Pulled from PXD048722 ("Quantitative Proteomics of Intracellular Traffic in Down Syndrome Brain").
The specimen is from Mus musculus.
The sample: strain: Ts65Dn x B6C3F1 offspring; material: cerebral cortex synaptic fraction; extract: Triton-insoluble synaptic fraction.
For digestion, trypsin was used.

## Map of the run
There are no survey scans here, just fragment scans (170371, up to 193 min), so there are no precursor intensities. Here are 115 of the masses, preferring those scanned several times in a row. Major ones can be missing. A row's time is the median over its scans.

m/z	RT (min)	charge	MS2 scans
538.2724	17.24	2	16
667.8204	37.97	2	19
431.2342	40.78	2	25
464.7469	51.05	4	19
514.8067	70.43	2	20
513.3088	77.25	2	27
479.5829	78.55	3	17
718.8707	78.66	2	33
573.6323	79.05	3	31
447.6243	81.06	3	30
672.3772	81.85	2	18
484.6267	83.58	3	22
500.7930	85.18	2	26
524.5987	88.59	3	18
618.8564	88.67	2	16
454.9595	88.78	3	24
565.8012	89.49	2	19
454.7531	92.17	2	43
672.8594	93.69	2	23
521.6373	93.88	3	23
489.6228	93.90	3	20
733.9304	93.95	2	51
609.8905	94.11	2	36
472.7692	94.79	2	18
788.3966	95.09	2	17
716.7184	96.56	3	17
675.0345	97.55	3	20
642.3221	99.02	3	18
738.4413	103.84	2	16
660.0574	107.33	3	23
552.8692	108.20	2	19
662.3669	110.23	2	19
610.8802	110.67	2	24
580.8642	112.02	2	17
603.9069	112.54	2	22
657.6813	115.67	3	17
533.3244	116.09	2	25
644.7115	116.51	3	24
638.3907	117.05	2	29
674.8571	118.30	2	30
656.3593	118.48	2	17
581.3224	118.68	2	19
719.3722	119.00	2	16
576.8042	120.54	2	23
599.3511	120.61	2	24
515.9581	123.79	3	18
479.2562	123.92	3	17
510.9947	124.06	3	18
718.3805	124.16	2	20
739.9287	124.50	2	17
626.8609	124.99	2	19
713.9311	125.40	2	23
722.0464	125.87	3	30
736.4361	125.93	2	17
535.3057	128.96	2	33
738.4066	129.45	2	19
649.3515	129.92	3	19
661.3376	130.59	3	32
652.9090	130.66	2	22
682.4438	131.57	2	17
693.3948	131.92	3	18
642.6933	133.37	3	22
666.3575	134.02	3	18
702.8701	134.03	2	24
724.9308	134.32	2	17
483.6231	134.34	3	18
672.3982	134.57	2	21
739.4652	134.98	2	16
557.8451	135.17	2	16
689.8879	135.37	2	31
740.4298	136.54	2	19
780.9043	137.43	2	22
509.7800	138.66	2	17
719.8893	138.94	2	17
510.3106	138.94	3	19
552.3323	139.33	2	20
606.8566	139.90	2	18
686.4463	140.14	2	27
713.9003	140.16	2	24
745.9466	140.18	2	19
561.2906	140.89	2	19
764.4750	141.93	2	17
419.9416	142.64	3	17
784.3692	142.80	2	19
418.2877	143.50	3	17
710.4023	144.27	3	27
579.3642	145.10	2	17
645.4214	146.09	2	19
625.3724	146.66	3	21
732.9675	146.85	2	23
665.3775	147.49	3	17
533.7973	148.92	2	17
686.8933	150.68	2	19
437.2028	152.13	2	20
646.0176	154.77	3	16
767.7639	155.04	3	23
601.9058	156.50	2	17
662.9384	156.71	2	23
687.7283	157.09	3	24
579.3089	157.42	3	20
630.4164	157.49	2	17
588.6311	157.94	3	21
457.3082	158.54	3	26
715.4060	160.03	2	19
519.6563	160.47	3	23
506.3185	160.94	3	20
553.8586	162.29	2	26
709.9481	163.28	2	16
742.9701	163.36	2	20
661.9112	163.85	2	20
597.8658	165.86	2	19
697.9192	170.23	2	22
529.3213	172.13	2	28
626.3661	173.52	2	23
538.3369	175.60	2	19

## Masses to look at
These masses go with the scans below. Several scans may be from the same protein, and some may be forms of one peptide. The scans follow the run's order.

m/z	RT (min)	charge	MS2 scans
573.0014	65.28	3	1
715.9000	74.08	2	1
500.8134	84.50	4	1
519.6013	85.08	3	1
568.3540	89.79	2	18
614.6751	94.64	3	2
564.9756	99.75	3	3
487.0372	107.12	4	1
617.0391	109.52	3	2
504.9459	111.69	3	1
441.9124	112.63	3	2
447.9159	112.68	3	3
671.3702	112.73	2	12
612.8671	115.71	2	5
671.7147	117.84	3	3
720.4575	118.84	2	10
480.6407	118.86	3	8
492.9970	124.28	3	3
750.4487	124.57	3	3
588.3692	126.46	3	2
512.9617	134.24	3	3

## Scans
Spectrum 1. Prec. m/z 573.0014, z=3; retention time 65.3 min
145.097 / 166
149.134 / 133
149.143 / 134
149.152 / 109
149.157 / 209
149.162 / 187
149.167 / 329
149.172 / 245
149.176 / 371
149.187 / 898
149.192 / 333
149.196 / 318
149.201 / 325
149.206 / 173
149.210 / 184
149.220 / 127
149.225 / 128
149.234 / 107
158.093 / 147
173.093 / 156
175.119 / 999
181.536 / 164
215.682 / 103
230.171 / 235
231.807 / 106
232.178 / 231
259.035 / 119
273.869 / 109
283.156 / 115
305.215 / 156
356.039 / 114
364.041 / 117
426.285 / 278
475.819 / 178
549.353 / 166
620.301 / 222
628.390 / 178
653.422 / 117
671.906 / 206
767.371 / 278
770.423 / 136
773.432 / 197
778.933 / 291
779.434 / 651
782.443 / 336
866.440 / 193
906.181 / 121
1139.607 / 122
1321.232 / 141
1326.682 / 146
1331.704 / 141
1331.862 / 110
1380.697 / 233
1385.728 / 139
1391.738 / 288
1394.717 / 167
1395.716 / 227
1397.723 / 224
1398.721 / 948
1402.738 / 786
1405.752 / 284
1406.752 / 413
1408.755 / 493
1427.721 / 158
Peak annotations:
158.093,y1-NH3
175.119,y1
305.215,whole tag
426.285,b2++
475.819,b3++
549.353,b4++
620.301,y6
628.390,b6++
671.906,b7++
767.371,y7
866.440,y8
Candidate peptides:
#1 [+304.2071]-NK[+304.2071]VFASSAER - 99%

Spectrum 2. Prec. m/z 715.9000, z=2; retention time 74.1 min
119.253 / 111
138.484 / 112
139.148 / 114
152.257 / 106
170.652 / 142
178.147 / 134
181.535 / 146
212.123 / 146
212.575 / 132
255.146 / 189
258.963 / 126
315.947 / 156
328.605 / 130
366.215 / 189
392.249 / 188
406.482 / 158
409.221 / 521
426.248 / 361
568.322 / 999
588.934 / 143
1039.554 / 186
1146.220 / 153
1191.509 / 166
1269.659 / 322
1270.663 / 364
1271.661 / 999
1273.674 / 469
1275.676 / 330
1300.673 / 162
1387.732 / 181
Peak annotations:
255.146,y2-NH3
392.249,b1
409.221,y4-NH3
426.248,y4
568.322,y6
1039.554,y11
Candidate peptides:
#1 [+304.2071]-SLVGSDAAPGPR - 90%

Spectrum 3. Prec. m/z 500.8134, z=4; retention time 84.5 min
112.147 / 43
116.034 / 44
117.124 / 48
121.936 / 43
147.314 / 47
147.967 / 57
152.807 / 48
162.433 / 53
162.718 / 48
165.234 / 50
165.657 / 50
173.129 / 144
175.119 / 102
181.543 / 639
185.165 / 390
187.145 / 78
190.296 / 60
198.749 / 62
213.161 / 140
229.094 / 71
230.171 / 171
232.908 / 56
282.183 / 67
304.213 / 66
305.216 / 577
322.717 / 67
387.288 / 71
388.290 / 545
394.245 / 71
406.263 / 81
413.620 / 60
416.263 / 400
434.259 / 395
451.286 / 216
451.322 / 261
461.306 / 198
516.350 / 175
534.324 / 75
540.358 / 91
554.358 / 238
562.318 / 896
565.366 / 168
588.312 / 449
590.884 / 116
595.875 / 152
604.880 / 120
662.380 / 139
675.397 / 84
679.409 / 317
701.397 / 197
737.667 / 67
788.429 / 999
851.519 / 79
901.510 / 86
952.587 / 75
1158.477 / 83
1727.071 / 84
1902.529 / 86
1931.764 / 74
Peak annotations:
305.216,whole tag
406.263,a1
434.259,b1
451.322,y1
534.324,a2
554.358,b4++
562.318,b2
565.366,y2
595.875,b5-H2O++
604.880,b5++
662.380,y3-NH3
675.397,b3
679.409,y3
Candidate peptides:
#1 [+304.2071]-EQIK[+304.2071]TLNNK[+304.2071] - 99%

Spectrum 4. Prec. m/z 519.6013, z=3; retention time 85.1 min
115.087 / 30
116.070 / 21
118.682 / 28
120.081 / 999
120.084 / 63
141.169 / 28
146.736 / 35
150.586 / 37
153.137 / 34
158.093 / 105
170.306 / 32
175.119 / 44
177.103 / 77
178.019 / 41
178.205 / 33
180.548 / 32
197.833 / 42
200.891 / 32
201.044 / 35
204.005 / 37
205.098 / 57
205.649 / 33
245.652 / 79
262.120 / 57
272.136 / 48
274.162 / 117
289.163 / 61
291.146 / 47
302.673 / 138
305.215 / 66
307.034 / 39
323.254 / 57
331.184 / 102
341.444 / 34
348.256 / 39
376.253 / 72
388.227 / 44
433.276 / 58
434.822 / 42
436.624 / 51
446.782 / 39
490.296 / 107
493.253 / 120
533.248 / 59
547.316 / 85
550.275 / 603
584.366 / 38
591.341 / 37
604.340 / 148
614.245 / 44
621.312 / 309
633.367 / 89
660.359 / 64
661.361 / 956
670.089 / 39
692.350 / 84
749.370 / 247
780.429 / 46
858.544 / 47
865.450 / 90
Peak annotations:
120.081,imm(F)
158.093,y1-NH3
175.119,y1
177.103,int(GF-CO)
205.098,int(GF)
262.120,int(GGF)
272.136,y3-NH3
289.163,y3
305.215,whole tag
348.256,a1
376.253,b1
433.276,b2
490.296,b3
493.253,y5
533.248,y6-NH3
547.316,b4
550.275,y6
604.340,b5
621.312,y7
633.367,a6
661.361,b6
692.350,y8
749.370,y9
865.450,b8
Candidate peptides:
#1 [+304.2071]-AGGGGGFGAAGGFGGR - 99%

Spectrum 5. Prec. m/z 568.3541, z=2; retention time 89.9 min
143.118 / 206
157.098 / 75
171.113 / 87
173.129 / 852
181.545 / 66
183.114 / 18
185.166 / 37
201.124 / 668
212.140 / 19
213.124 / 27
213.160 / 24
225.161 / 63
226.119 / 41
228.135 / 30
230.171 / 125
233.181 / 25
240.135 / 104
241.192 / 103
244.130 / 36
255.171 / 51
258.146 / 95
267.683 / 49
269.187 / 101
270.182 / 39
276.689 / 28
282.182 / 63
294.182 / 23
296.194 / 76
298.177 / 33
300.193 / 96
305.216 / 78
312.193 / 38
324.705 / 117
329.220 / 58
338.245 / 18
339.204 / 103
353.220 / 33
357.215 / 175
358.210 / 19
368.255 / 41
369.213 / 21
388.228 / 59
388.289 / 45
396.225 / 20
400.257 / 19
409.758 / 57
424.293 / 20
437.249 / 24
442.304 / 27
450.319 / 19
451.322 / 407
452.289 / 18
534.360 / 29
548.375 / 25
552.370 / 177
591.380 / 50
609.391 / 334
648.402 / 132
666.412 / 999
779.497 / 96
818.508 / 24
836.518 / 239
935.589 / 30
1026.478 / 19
Peak annotations:
143.118,int(GL-CO)
157.098,int(VG)
171.113,int(GL)
173.129,a2
183.114,b2-H2O
185.166,int(LV-CO)
201.124,b2
213.160,int(LV)
228.135,int(GLG)
270.182,int(LVG)
282.182,b3-H2O
300.193,b3
305.216,whole tag
324.705,y4-H2O++
329.220,a4
339.204,b4-H2O
357.215,b4
409.758,y6-H2O++
451.322,y1
452.289,b5-H2O
534.360,y2-H2O
552.370,y2
591.380,y3-H2O
609.391,y3
648.402,y4-H2O
666.412,y4
779.497,y5
818.508,y6-H2O
836.518,y6
935.589,y7
Candidate peptides:
#1 SLVGLGGTK[+304.2071] - 99%

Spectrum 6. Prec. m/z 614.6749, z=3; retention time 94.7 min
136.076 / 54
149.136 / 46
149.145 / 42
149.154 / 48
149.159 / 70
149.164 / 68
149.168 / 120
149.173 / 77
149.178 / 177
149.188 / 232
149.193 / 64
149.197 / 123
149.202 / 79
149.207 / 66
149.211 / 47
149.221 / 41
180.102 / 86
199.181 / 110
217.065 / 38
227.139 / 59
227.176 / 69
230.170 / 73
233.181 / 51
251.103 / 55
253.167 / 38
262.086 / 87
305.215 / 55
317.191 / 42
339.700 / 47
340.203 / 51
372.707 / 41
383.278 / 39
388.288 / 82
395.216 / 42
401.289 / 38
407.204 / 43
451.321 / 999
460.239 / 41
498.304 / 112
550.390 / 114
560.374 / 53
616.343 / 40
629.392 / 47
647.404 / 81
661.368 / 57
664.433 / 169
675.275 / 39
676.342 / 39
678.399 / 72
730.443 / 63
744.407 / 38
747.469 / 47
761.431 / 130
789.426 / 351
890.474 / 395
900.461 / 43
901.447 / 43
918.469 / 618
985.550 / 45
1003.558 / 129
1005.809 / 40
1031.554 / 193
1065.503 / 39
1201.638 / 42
Peak annotations:
136.076,imm(Y)
199.181,a2
227.176,b2
262.086,int(M[+15.9949]N)
305.215,whole tag
383.278,b3
395.216,b6++
451.321,y1
498.304,b4
550.390,y2
647.404,y3-NH3
661.368,b5
664.433,y3
747.469,y4-CH4SO
761.431,a6
789.426,b6
890.474,a7
900.461,b7-H2O
901.447,b7-NH3
918.469,b7
1003.558,a8
1031.554,b8
Candidate peptides:
#1 LLRDYQELM[+15.9949]NVK[+304.2071] - 99%

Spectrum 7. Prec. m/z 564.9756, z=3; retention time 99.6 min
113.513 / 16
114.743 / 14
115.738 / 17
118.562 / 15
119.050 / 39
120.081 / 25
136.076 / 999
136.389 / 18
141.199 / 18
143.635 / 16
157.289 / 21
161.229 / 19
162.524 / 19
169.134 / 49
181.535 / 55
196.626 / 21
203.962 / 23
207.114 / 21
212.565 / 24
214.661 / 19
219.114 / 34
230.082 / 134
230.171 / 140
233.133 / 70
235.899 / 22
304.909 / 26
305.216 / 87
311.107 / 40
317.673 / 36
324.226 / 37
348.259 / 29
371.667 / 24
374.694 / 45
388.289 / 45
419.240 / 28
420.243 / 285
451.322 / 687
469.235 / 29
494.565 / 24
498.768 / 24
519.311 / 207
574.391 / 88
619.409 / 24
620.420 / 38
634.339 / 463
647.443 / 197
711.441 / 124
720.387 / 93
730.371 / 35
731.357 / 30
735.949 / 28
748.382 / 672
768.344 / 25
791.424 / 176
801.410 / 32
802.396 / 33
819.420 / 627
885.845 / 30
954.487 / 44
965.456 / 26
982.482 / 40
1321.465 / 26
Peak annotations:
136.076,imm(Y)
305.216,whole tag
311.107,int(YM[+15.9949])
420.243,b1
451.322,y1
519.311,b2
634.339,b3
647.443,y3-CH4SO
711.441,y3
720.387,a4
730.371,b4-H2O
731.357,b4-NH3
748.382,b4
791.424,a5
801.410,b5-H2O
802.396,b5-NH3
819.420,b5
954.487,a6
965.456,b6-NH3
982.482,b6
Candidate peptides:
#1 [+304.2071]-DVDNAYM[+15.9949]IK[+304.2071] - 99%

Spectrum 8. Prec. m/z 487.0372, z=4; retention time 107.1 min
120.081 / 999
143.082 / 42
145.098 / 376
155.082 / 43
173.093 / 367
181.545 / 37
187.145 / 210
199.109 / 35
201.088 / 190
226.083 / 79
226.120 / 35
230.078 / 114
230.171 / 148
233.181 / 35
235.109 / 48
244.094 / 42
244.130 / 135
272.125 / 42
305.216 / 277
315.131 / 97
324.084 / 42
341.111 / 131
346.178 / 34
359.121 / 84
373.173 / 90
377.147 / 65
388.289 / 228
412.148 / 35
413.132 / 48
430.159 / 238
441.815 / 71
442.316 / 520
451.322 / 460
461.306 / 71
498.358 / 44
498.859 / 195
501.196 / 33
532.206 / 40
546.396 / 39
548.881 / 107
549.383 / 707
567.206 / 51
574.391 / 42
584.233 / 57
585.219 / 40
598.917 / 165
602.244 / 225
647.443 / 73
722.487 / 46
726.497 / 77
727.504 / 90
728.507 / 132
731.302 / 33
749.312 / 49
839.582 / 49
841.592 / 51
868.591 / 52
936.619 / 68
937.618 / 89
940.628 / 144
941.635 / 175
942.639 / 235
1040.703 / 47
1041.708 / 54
Peak annotations:
120.081,imm(F)
143.082,int(AA)
145.098,a2
155.082,b2-H2O
173.093,b2
201.088,int(AE)
226.083,int(EN-H2O)
226.120,b3-H2O
230.078,int(ND)
244.094,int(EN)
244.130,b3
272.125,int(AAE)
305.216,whole tag
315.131,int(AEN)
341.111,int(END-H2O)
359.121,int(END)
373.173,b4
377.147,int(NDF)
430.159,int(AEND)
442.316,y2++
451.322,y1
498.859,y3++
546.396,int(LK[+304.2071])
549.383,y4++
584.233,b6-H2O
585.219,b6-NH3
598.917,y5++
602.244,b6
647.443,int(TLK[+304.2071])
731.302,b7-H2O
749.312,b7
Candidate peptides:
#1 TAAENDFVTLK[+304.2071]K[+304.2071] - 99%

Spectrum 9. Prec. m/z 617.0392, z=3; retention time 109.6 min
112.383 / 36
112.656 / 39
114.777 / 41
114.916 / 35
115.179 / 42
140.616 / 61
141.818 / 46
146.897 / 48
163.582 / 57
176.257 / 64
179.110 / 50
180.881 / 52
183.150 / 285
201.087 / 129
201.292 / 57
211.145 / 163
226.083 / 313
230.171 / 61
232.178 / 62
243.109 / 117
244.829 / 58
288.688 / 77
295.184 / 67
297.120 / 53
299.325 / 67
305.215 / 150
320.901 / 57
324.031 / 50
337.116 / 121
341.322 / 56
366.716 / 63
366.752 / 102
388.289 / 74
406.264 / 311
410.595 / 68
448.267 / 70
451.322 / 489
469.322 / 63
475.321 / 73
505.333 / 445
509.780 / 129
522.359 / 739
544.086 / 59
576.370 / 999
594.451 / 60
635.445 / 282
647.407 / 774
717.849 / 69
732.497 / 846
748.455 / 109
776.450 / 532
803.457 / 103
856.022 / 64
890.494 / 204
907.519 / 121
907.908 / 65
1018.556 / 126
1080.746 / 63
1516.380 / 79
Peak annotations:
183.150,int(PL-CO)
201.087,int(AE)
211.145,int(PL)
243.109,int(NQ)
305.215,whole tag
366.752,y4++
406.264,b1
451.322,y1
505.333,b2
522.359,y2
576.370,b3
635.445,y3
647.407,b4
732.497,y4
748.455,a5
776.450,b5
890.494,b6
1018.556,b7
Candidate peptides:
#1 [+304.2071]-TVAAENQVPLAK[+304.2071] - 99%

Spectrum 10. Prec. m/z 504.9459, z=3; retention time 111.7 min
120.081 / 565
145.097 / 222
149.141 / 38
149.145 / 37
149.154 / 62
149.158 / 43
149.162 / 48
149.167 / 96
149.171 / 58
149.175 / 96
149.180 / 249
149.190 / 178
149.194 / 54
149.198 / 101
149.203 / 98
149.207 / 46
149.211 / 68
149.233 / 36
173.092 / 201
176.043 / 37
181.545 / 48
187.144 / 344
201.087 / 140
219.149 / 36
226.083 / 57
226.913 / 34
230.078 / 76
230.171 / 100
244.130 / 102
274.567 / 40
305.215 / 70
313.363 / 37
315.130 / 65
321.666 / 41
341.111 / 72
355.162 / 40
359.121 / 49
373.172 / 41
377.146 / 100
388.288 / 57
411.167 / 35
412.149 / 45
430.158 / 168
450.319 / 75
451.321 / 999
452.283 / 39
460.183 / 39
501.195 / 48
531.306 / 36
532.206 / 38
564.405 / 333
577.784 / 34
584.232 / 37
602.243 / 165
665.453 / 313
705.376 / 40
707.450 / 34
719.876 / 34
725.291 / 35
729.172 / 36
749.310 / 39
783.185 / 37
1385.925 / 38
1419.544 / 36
Relative to scan 8, this peptide measures about 432.30 Da lighter. Recurring here: scan 8's b2, b3, b4, b6, b7 and y1.
Peak annotations:
120.081,imm(F)
145.097,a2
173.092,b2
201.087,int(AE)
230.078,int(ND)
244.130,b3
305.215,whole tag
315.130,int(AEN)
341.111,int(END-H2O)
355.162,b4-H2O
359.121,int(END)
373.172,b4
377.146,int(NDF)
430.158,int(AEND)
451.321,y1
564.405,y2
584.232,b6-H2O
602.243,b6
665.453,y3
749.310,b7
Candidate peptides:
#1 TAAENDFVTLK[+304.2071] - 99%

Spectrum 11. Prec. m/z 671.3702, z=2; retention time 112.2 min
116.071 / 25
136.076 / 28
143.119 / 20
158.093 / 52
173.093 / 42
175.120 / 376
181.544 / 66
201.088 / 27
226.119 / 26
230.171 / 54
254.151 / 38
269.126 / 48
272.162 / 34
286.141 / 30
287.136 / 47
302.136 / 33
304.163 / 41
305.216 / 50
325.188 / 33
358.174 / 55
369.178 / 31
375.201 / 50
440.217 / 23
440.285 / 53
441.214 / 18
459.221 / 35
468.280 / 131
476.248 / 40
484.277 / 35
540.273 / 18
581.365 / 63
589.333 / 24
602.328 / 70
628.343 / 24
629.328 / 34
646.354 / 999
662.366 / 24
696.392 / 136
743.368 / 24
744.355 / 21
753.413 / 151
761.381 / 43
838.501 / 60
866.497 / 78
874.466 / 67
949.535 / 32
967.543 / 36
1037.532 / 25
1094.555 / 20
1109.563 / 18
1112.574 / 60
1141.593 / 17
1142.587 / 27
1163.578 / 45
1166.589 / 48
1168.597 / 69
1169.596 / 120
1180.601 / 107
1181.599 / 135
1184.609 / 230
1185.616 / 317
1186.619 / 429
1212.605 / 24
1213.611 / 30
Peak annotations:
136.076,imm(Y)
158.093,y1-NH3
173.093,int(TA)
175.120,y1
201.088,int(AE)
254.151,int(GLT-H2O)
272.162,int(GLT)
286.141,int(LDG)
287.136,y2-NH3
302.136,int(TAE)
304.163,y2
305.216,whole tag
358.174,y3-NH3
375.201,y3
440.285,a1
459.221,y4-NH3
468.280,b1
476.248,y4
581.365,b2
589.333,y5
628.343,y6-H2O
629.328,y6-NH3
646.354,y6
662.366,parent-H2O++
696.392,b3
743.368,y7-H2O
744.355,y7-NH3
753.413,b4
761.381,y7
838.501,a5
866.497,b5
874.466,y8
949.535,b6-H2O
967.543,b6
Candidate peptides:
#1 [+304.2071]-YLDGLTAER - 99%

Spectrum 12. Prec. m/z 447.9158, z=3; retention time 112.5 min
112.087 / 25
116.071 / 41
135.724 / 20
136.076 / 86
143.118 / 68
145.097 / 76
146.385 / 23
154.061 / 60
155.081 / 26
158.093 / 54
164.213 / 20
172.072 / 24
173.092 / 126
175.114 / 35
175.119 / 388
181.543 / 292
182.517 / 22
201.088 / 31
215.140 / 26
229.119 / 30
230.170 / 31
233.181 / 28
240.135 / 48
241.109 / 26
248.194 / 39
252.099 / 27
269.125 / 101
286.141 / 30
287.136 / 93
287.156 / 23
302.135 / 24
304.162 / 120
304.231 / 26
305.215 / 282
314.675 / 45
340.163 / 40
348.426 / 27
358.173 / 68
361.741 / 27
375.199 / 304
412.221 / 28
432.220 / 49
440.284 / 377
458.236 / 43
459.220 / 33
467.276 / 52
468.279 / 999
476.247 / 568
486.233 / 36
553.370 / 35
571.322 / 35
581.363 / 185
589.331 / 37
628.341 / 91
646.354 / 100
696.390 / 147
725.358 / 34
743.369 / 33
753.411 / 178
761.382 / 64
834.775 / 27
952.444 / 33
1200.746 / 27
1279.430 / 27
The same neutral mass as scan 11, in a different charge state and at about the same time. Recurring here: that scan's b4, y1, y2, y3, y4, y5, y6 and y7.
Peak annotations:
112.087,imm(R-NH3)
136.076,imm(Y)
145.097,int(TA-CO)
155.081,int(TA-H2O)
158.093,y1-NH3
173.092,int(TA)
175.119,y1
201.088,int(AE)
215.140,int(LT)
229.119,int(LD)
286.141,int(LDG)
287.136,y2-NH3
302.135,int(TAE)
304.162,y2
305.215,whole tag
314.675,y6-H2O++
358.173,y3-NH3
375.199,y3
440.284,a1
458.236,y4-H2O
459.220,y4-NH3
468.279,b1
476.247,y4
553.370,a2
571.322,y5-H2O
581.363,b2
589.331,y5
628.341,y6-H2O
646.354,y6
696.390,b3
743.369,y7-H2O
753.411,b4
761.382,y7
Candidate peptides:
#1 [+304.2071]-YLDGLTAER - 99%

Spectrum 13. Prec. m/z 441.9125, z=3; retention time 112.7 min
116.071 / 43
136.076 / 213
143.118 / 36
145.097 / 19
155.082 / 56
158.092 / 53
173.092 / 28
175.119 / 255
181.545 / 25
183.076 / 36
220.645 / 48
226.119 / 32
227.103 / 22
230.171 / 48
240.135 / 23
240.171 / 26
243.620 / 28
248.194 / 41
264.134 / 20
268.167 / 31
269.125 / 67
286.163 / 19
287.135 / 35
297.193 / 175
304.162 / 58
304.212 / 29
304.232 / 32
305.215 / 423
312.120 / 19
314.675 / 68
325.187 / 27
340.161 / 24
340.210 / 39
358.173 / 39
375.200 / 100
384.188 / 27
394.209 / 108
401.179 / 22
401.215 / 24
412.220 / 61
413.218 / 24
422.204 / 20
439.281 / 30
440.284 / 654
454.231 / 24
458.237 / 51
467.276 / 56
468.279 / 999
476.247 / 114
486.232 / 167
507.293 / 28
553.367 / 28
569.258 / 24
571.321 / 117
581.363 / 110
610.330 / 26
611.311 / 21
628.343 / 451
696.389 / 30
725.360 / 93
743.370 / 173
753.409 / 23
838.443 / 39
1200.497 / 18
Compared with scan 12, the neutral mass is about 18.01 Da lighter. Recurring here: scan 12's b1, b2, b3, b4, y1, y2 and y3. Shifted by that mass: that scan's y4 to 458.237, y5 to 571.321, y6 to 628.343, y7 to 743.370.
Peak annotations:
136.076,imm(Y)
155.082,int(T[-18.0106]A)
158.092,y1-NH3
175.119,y1
268.167,int(LT[-18.0106]A)
286.163,y5++
287.135,y2-NH3
304.162,y2
305.215,whole tag
314.675,y6++
325.187,int(GLT[-18.0106]A)
358.173,y3-NH3
375.200,y3
440.284,a1
458.237,y4
468.279,b1
553.367,a2
571.321,y5
581.363,b2
610.330,y6-H2O
611.311,y6-NH3
628.343,y6
696.389,b3
725.360,y7-H2O
743.370,y7
753.409,b4
838.443,y8-H2O
Candidate peptides:
#1 [+304.2071]-YLDGLT[-18.0106]AER - 80%

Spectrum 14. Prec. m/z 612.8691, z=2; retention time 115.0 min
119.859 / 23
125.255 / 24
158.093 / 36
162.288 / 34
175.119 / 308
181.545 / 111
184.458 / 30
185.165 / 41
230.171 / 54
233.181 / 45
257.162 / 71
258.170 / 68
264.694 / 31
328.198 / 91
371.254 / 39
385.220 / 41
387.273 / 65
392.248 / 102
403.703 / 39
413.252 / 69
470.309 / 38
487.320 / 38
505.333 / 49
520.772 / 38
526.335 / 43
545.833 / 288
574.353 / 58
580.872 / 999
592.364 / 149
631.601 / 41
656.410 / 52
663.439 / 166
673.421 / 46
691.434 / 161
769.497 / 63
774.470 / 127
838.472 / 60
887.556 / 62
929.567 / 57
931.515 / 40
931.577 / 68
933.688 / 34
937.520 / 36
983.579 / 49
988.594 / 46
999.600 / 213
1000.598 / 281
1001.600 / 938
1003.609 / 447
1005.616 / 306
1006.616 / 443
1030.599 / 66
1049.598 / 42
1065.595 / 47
Peak annotations:
158.093,y1-NH3
175.119,y1
257.162,y2-NH3
387.273,y3
392.248,b1
470.309,y4-CH4SO
487.320,b2-H2O
505.333,b2
574.353,b3-H2O
580.872,parent-CH4SO++
592.364,b3
656.410,y6-CH4SO
663.439,a4
673.421,b4-H2O
691.434,b4
769.497,y7-CH4SO
774.470,b5-CH4SO
838.472,b5
887.556,b6-CH4SO
Candidate peptides:
#1 [+304.2071]-SLSVM[+15.9949]LVR - 99%

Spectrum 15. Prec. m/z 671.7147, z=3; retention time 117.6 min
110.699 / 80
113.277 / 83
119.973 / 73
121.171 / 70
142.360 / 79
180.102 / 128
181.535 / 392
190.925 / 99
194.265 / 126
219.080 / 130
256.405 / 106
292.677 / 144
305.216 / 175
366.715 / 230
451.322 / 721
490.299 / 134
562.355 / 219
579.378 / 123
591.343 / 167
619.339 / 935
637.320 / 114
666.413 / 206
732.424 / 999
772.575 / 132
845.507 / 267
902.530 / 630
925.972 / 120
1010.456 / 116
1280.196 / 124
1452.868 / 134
Peak annotations:
219.080,int(M[+15.9949]A)
305.216,whole tag
451.322,y1
490.299,b2
562.355,y2-NH3
579.378,y2
591.343,a3
619.339,b3
666.413,y3
732.424,b4
845.507,b5
902.530,b6
Candidate peptides:
#1 [+304.2071]-GQELIGLM[+15.9949]ANSQK[+304.2071] - 99%

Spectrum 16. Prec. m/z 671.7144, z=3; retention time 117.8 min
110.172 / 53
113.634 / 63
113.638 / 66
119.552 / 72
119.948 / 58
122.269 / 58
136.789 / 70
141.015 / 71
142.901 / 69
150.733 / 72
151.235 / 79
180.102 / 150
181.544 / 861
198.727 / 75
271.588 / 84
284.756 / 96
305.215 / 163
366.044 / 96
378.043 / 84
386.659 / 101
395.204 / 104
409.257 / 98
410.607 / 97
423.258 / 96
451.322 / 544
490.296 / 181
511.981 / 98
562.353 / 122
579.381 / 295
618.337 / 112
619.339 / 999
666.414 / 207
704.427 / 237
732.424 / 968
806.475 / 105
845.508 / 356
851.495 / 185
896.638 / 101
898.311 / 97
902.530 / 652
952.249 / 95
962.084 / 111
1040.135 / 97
The same precursor as scan 15 and at about the same time. Shared peaks include that scan's b2, b3, b4, b5, b6, y1, y2 and y3.
Peak annotations:
305.215,whole tag
451.322,y1
490.296,b2
562.353,y2-NH3
579.381,y2
619.339,b3
666.414,y3
704.427,a4
732.424,b4
845.508,b5
851.495,y5
902.530,b6
Candidate peptides:
#1 [+304.2071]-GQELIGLM[+15.9949]ANSQK[+304.2071] - 99%

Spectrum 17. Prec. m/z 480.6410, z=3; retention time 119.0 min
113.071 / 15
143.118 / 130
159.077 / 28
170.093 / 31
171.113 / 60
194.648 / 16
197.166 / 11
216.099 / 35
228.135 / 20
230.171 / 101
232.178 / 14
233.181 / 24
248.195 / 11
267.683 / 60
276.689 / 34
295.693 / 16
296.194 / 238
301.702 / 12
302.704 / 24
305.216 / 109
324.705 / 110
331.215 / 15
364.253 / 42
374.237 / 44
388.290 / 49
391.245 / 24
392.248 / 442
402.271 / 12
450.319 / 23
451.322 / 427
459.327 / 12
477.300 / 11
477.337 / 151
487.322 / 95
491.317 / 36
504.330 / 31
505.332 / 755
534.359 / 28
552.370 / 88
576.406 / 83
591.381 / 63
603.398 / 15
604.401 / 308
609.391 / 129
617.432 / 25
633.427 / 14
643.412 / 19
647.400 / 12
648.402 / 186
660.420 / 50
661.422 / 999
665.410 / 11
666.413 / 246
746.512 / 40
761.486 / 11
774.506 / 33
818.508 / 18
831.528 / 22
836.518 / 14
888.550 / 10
Relative to scan 5, this peptide measures about 304.21 Da heavier. Recurring here: that scan's y1, y2, y3, y4 and y6. Moved by the same mass: scan 5's b2 to 505.332, b3 to 604.401, b4 to 661.422.
Peak annotations:
143.118,int(GL-CO)
159.077,int(GT)
171.113,int(GL)
216.099,int(GGT)
228.135,int(GLG)
267.683,y2-H2O++
276.689,y2++
296.194,y3-H2O++
305.216,whole tag
324.705,y4-H2O++
364.253,a1
392.248,b1
451.322,y1
477.337,a2
487.322,b2-H2O
505.332,b2
534.359,y2-H2O
552.370,y2
576.406,a3
591.381,y3-H2O
604.401,b3
609.391,y3
633.427,a4
643.412,b4-H2O
648.402,y4-H2O
661.422,b4
666.413,y4
746.512,a5
761.486,y5-H2O
774.506,b5
818.508,y6-H2O
831.528,b6
836.518,y6
888.550,b7
Candidate peptides:
#1 [+304.2071]-SLVGLGGTK[+304.2071] - 99%

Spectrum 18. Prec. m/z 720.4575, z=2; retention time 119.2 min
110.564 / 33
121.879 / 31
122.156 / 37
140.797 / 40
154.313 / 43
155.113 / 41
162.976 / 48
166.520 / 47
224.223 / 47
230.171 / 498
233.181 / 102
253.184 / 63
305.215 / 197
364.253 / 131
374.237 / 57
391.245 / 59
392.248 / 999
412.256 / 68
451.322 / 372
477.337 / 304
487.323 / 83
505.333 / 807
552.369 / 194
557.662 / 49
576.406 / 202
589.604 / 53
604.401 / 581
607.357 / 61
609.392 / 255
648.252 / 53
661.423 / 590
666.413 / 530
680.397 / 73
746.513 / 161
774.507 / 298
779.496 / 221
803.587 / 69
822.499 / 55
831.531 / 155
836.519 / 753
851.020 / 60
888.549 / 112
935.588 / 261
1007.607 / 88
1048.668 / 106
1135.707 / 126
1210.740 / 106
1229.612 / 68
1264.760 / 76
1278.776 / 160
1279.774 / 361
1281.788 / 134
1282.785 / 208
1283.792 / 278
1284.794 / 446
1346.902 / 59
Same neutral mass as scan 17, at another charge and at about the same time. Shared peaks include scan 17's b5, b6, b7, y1, y2, y3, y4 and y6.
Peak annotations:
305.215,whole tag
364.253,a1
392.248,b1
451.322,y1
477.337,a2
487.323,b2-H2O
505.333,b2
552.369,y2
576.406,a3
604.401,b3
609.392,y3
661.423,b4
666.413,y4
746.513,a5
774.507,b5
779.496,y5
831.531,b6
836.519,y6
888.549,b7
935.588,y7
1048.668,y8
Candidate peptides:
#1 [+304.2071]-SLVGLGGTK[+304.2071] - 99%

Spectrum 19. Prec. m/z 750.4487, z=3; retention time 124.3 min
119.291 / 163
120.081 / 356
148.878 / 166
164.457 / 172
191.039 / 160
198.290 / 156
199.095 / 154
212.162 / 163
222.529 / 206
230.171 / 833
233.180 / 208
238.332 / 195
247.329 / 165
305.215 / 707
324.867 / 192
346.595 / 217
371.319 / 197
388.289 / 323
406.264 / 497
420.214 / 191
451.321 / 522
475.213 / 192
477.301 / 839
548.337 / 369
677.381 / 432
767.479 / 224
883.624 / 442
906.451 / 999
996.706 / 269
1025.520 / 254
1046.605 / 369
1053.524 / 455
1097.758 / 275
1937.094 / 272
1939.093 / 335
Against scan 8, this peptide measures about 304.20 Da heavier. Shared peaks include scan 8's y1. Shifted by that mass: scan 8's b2 to 477.301, b3 to 548.337, b4 to 677.381, b6 to 906.451, b7 to 1053.524.
Peak annotations:
120.081,imm(F)
305.215,whole tag
406.264,b1
451.321,y1
477.301,b2
548.337,b3
677.381,b4
883.624,y2
906.451,b6
996.706,y3
1025.520,a7
1053.524,b7
1097.758,y4
Candidate peptides:
#1 [+304.2071]-TAAENDFVTLK[+304.2071]K[+304.2071] - 99%

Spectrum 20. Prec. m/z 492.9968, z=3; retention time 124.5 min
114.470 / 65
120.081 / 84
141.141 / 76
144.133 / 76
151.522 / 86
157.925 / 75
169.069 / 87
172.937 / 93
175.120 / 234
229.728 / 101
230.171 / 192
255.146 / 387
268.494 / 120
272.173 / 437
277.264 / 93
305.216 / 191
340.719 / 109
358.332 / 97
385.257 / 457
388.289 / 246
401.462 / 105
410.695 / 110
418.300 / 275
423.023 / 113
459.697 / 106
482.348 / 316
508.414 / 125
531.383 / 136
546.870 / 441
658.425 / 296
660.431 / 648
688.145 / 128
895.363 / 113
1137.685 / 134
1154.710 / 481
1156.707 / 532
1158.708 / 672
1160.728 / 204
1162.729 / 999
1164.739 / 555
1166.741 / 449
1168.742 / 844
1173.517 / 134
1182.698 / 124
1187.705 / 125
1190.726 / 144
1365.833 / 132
Peak annotations:
175.120,y1
255.146,y2-NH3
272.173,y2
305.216,whole tag
385.257,y3
418.300,b1
482.348,b3++
531.383,b2
546.870,b4++
Candidate peptides:
#1 [+304.2071]-LLK[+304.2071]ELPR - 50%
#2 [+304.2071]-IIK[+304.2071]ELPR - 50%

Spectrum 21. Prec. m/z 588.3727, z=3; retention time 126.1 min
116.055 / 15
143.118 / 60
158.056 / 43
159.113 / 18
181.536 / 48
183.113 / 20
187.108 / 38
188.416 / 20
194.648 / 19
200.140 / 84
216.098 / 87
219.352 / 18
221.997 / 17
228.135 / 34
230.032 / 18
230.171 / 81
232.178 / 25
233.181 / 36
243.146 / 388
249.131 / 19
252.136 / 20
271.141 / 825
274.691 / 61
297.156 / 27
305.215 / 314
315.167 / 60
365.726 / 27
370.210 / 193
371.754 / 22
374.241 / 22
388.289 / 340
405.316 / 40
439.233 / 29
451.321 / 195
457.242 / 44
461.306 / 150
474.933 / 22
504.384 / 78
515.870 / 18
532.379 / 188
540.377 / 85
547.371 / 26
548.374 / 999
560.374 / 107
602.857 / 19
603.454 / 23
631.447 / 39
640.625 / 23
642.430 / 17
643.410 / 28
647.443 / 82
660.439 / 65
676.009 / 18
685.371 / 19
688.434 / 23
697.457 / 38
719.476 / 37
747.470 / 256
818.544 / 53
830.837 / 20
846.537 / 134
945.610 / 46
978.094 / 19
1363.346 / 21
Peak annotations:
274.691,y2++
297.156,int(AQP)
305.215,whole tag
365.726,y4-NH3++
370.210,int(AVAQ)
374.241,y4++
451.321,y1
532.379,a3
548.374,y2
560.374,b3
747.470,y4
846.537,y5
Candidate peptides:
#1 [+304.2071]-AALERAVAQPK[+304.2071] isolated at M+1 - 85%

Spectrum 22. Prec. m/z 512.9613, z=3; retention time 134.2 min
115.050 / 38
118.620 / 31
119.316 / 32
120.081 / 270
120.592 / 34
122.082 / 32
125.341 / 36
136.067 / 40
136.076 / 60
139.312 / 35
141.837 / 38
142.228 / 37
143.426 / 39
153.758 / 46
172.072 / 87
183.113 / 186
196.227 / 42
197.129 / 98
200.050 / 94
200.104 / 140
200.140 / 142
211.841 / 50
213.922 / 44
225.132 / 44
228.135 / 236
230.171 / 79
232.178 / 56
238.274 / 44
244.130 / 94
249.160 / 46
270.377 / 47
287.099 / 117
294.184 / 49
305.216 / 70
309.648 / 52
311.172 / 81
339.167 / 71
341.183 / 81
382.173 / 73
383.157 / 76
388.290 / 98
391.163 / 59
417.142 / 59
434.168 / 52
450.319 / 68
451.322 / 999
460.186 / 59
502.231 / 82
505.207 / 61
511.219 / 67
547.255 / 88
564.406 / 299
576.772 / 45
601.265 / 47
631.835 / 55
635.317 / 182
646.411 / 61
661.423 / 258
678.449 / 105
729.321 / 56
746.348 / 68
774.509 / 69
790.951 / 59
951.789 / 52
Peak annotations:
120.081,imm(F)
172.072,int(NG)
200.104,int(AQ)
200.140,a2
228.135,b2
287.099,int(NGD)
305.216,whole tag
382.173,b4-H2O
383.157,b4-NH3
391.163,int(GDFA)
434.168,int(NGDF)
451.322,y1
547.255,b5
564.406,y2
601.265,b6-NH3
661.423,y3-NH3
678.449,y3
729.321,b7-NH3
746.348,b7
774.509,y4-NH3
Candidate peptides:
#1 LNGDFAQLNLK[+304.2071] - 99%

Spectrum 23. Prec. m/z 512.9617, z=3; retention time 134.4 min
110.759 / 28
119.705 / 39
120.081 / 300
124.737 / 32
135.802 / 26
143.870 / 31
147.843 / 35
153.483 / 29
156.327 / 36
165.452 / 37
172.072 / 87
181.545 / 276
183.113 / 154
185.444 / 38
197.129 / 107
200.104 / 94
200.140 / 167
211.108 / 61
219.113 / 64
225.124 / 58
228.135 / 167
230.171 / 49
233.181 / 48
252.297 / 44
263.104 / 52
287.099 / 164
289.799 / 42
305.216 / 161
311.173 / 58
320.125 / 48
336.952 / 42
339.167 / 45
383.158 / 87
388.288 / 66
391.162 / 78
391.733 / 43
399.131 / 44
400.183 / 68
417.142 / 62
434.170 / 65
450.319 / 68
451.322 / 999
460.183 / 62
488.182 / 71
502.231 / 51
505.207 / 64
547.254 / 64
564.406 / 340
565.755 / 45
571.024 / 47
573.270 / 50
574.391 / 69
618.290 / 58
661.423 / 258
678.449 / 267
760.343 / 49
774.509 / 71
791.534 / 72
Same precursor as scan 22 and at about the same time. The peaks in common include scan 22's b2, b5, y1, y2 and y3.
Peak annotations:
120.081,imm(F)
172.072,int(NG)
200.104,int(AQ)
200.140,a2
211.108,b2-NH3
219.113,int(FA)
228.135,b2
263.104,int(DF)
287.099,int(NGD)
305.216,whole tag
320.125,int(GDF)
383.158,b4-NH3
391.162,int(GDFA)
400.183,b4
434.170,int(NGDF)
451.322,y1
547.254,b5
564.406,y2
618.290,b6
661.423,y3-NH3
678.449,y3
774.509,y4-NH3
791.534,y4
Candidate peptides:
#1 LNGDFAQLNLK[+304.2071] - 99%

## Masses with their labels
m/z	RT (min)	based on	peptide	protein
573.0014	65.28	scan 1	[+304.2071]-NK[+304.2071]VFASSAER	Snap47
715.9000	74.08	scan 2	[+304.2071]-SLVGSDAAPGPR	C1qtnf4
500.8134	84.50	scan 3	[+304.2071]-EQIK[+304.2071]TLNNK[+304.2071]	KRT2 of Homo sapiens (or a close relative), a contaminant
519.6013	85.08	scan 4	[+304.2071]-AGGGGGFGAAGGFGGR	KRT2 of Homo sapiens (or a close relative), a contaminant
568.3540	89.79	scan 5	SLVGLGGTK[+304.2071]	KRT2 of Homo sapiens (or a close relative), a contaminant
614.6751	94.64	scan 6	LLRDYQELM[+15.9949]NVK[+304.2071]	KRT2 of Homo sapiens (or a close relative), a contaminant
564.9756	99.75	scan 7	[+304.2071]-DVDNAYM[+15.9949]IK[+304.2071]	KRT2 of Homo sapiens (or a close relative), a contaminant
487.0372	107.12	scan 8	TAAENDFVTLK[+304.2071]K[+304.2071]	KRT2 of Homo sapiens (or a close relative), a contaminant
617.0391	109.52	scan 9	[+304.2071]-TVAAENQVPLAK[+304.2071]	Cdh2
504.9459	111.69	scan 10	TAAENDFVTLK[+304.2071]	KRT2 of Homo sapiens (or a close relative), a contaminant
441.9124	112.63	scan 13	[+304.2071]-YLDGLT[-18.0106]AER (uncertain)	KRT2 of Homo sapiens (or a close relative), a contaminant, if the peptide is right
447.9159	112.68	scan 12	[+304.2071]-YLDGLTAER	KRT2 of Homo sapiens (or a close relative), a contaminant
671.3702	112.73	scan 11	[+304.2071]-YLDGLTAER	KRT2 of Homo sapiens (or a close relative), a contaminant
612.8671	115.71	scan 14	[+304.2071]-SLSVM[+15.9949]LVR	C1qtnf4
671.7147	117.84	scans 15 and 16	[+304.2071]-GQELIGLM[+15.9949]ANSQK[+304.2071]	Snap47
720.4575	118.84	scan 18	[+304.2071]-SLVGLGGTK[+304.2071]	KRT2 of Homo sapiens (or a close relative), a contaminant
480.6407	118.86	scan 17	[+304.2071]-SLVGLGGTK[+304.2071]	KRT2 of Homo sapiens (or a close relative), a contaminant
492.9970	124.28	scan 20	[+304.2071]-LLK[+304.2071]ELPR (I or L uncertain)	Gipc1 (or a close relative)
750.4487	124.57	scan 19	[+304.2071]-TAAENDFVTLK[+304.2071]K[+304.2071]	KRT2 of Homo sapiens (or a close relative), a contaminant
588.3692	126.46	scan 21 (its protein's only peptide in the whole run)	[+304.2071]-AALERAVAQPK[+304.2071] isolated at M+1	Ccdc38 (rests on one peptide)
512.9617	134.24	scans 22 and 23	LNGDFAQLNLK[+304.2071]	Cdh2

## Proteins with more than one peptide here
- Scans 1, 15 and 16: 2 peptides of Synaptosomal-associated protein 47 (Snap47, Q8R570). These scans cover residues 119-131 and 312-321 of its 413 residues.
- Scans 2 and 14: 2 peptides of Complement C1q tumor necrosis factor-related protein 4 (C1qtnf4, Q8R066). These scans cover residues 88-95 and 184-195 of its 326 residues.
- Scans 3, 4, 5, 6, 7, 8, 10, 11, 12, 17, 18 and 19: 8 peptides of Keratin, type II cytoskeletal 2 epidermal (KRT2, P35908, Homo sapiens), a common contaminant. These scans cover residues 62-70, 77-92, 180-188, 239-247, 276-296 and 459-470 of its 639 residues. 1 of the peptides could also come from a close relative. Scan 13 may belong here too.
- Scans 9, 22 and 23: 2 peptides of Cadherin-2 (Cdh2, P15116). These scans cover residues 461-472 and 657-667 of its 906 residues.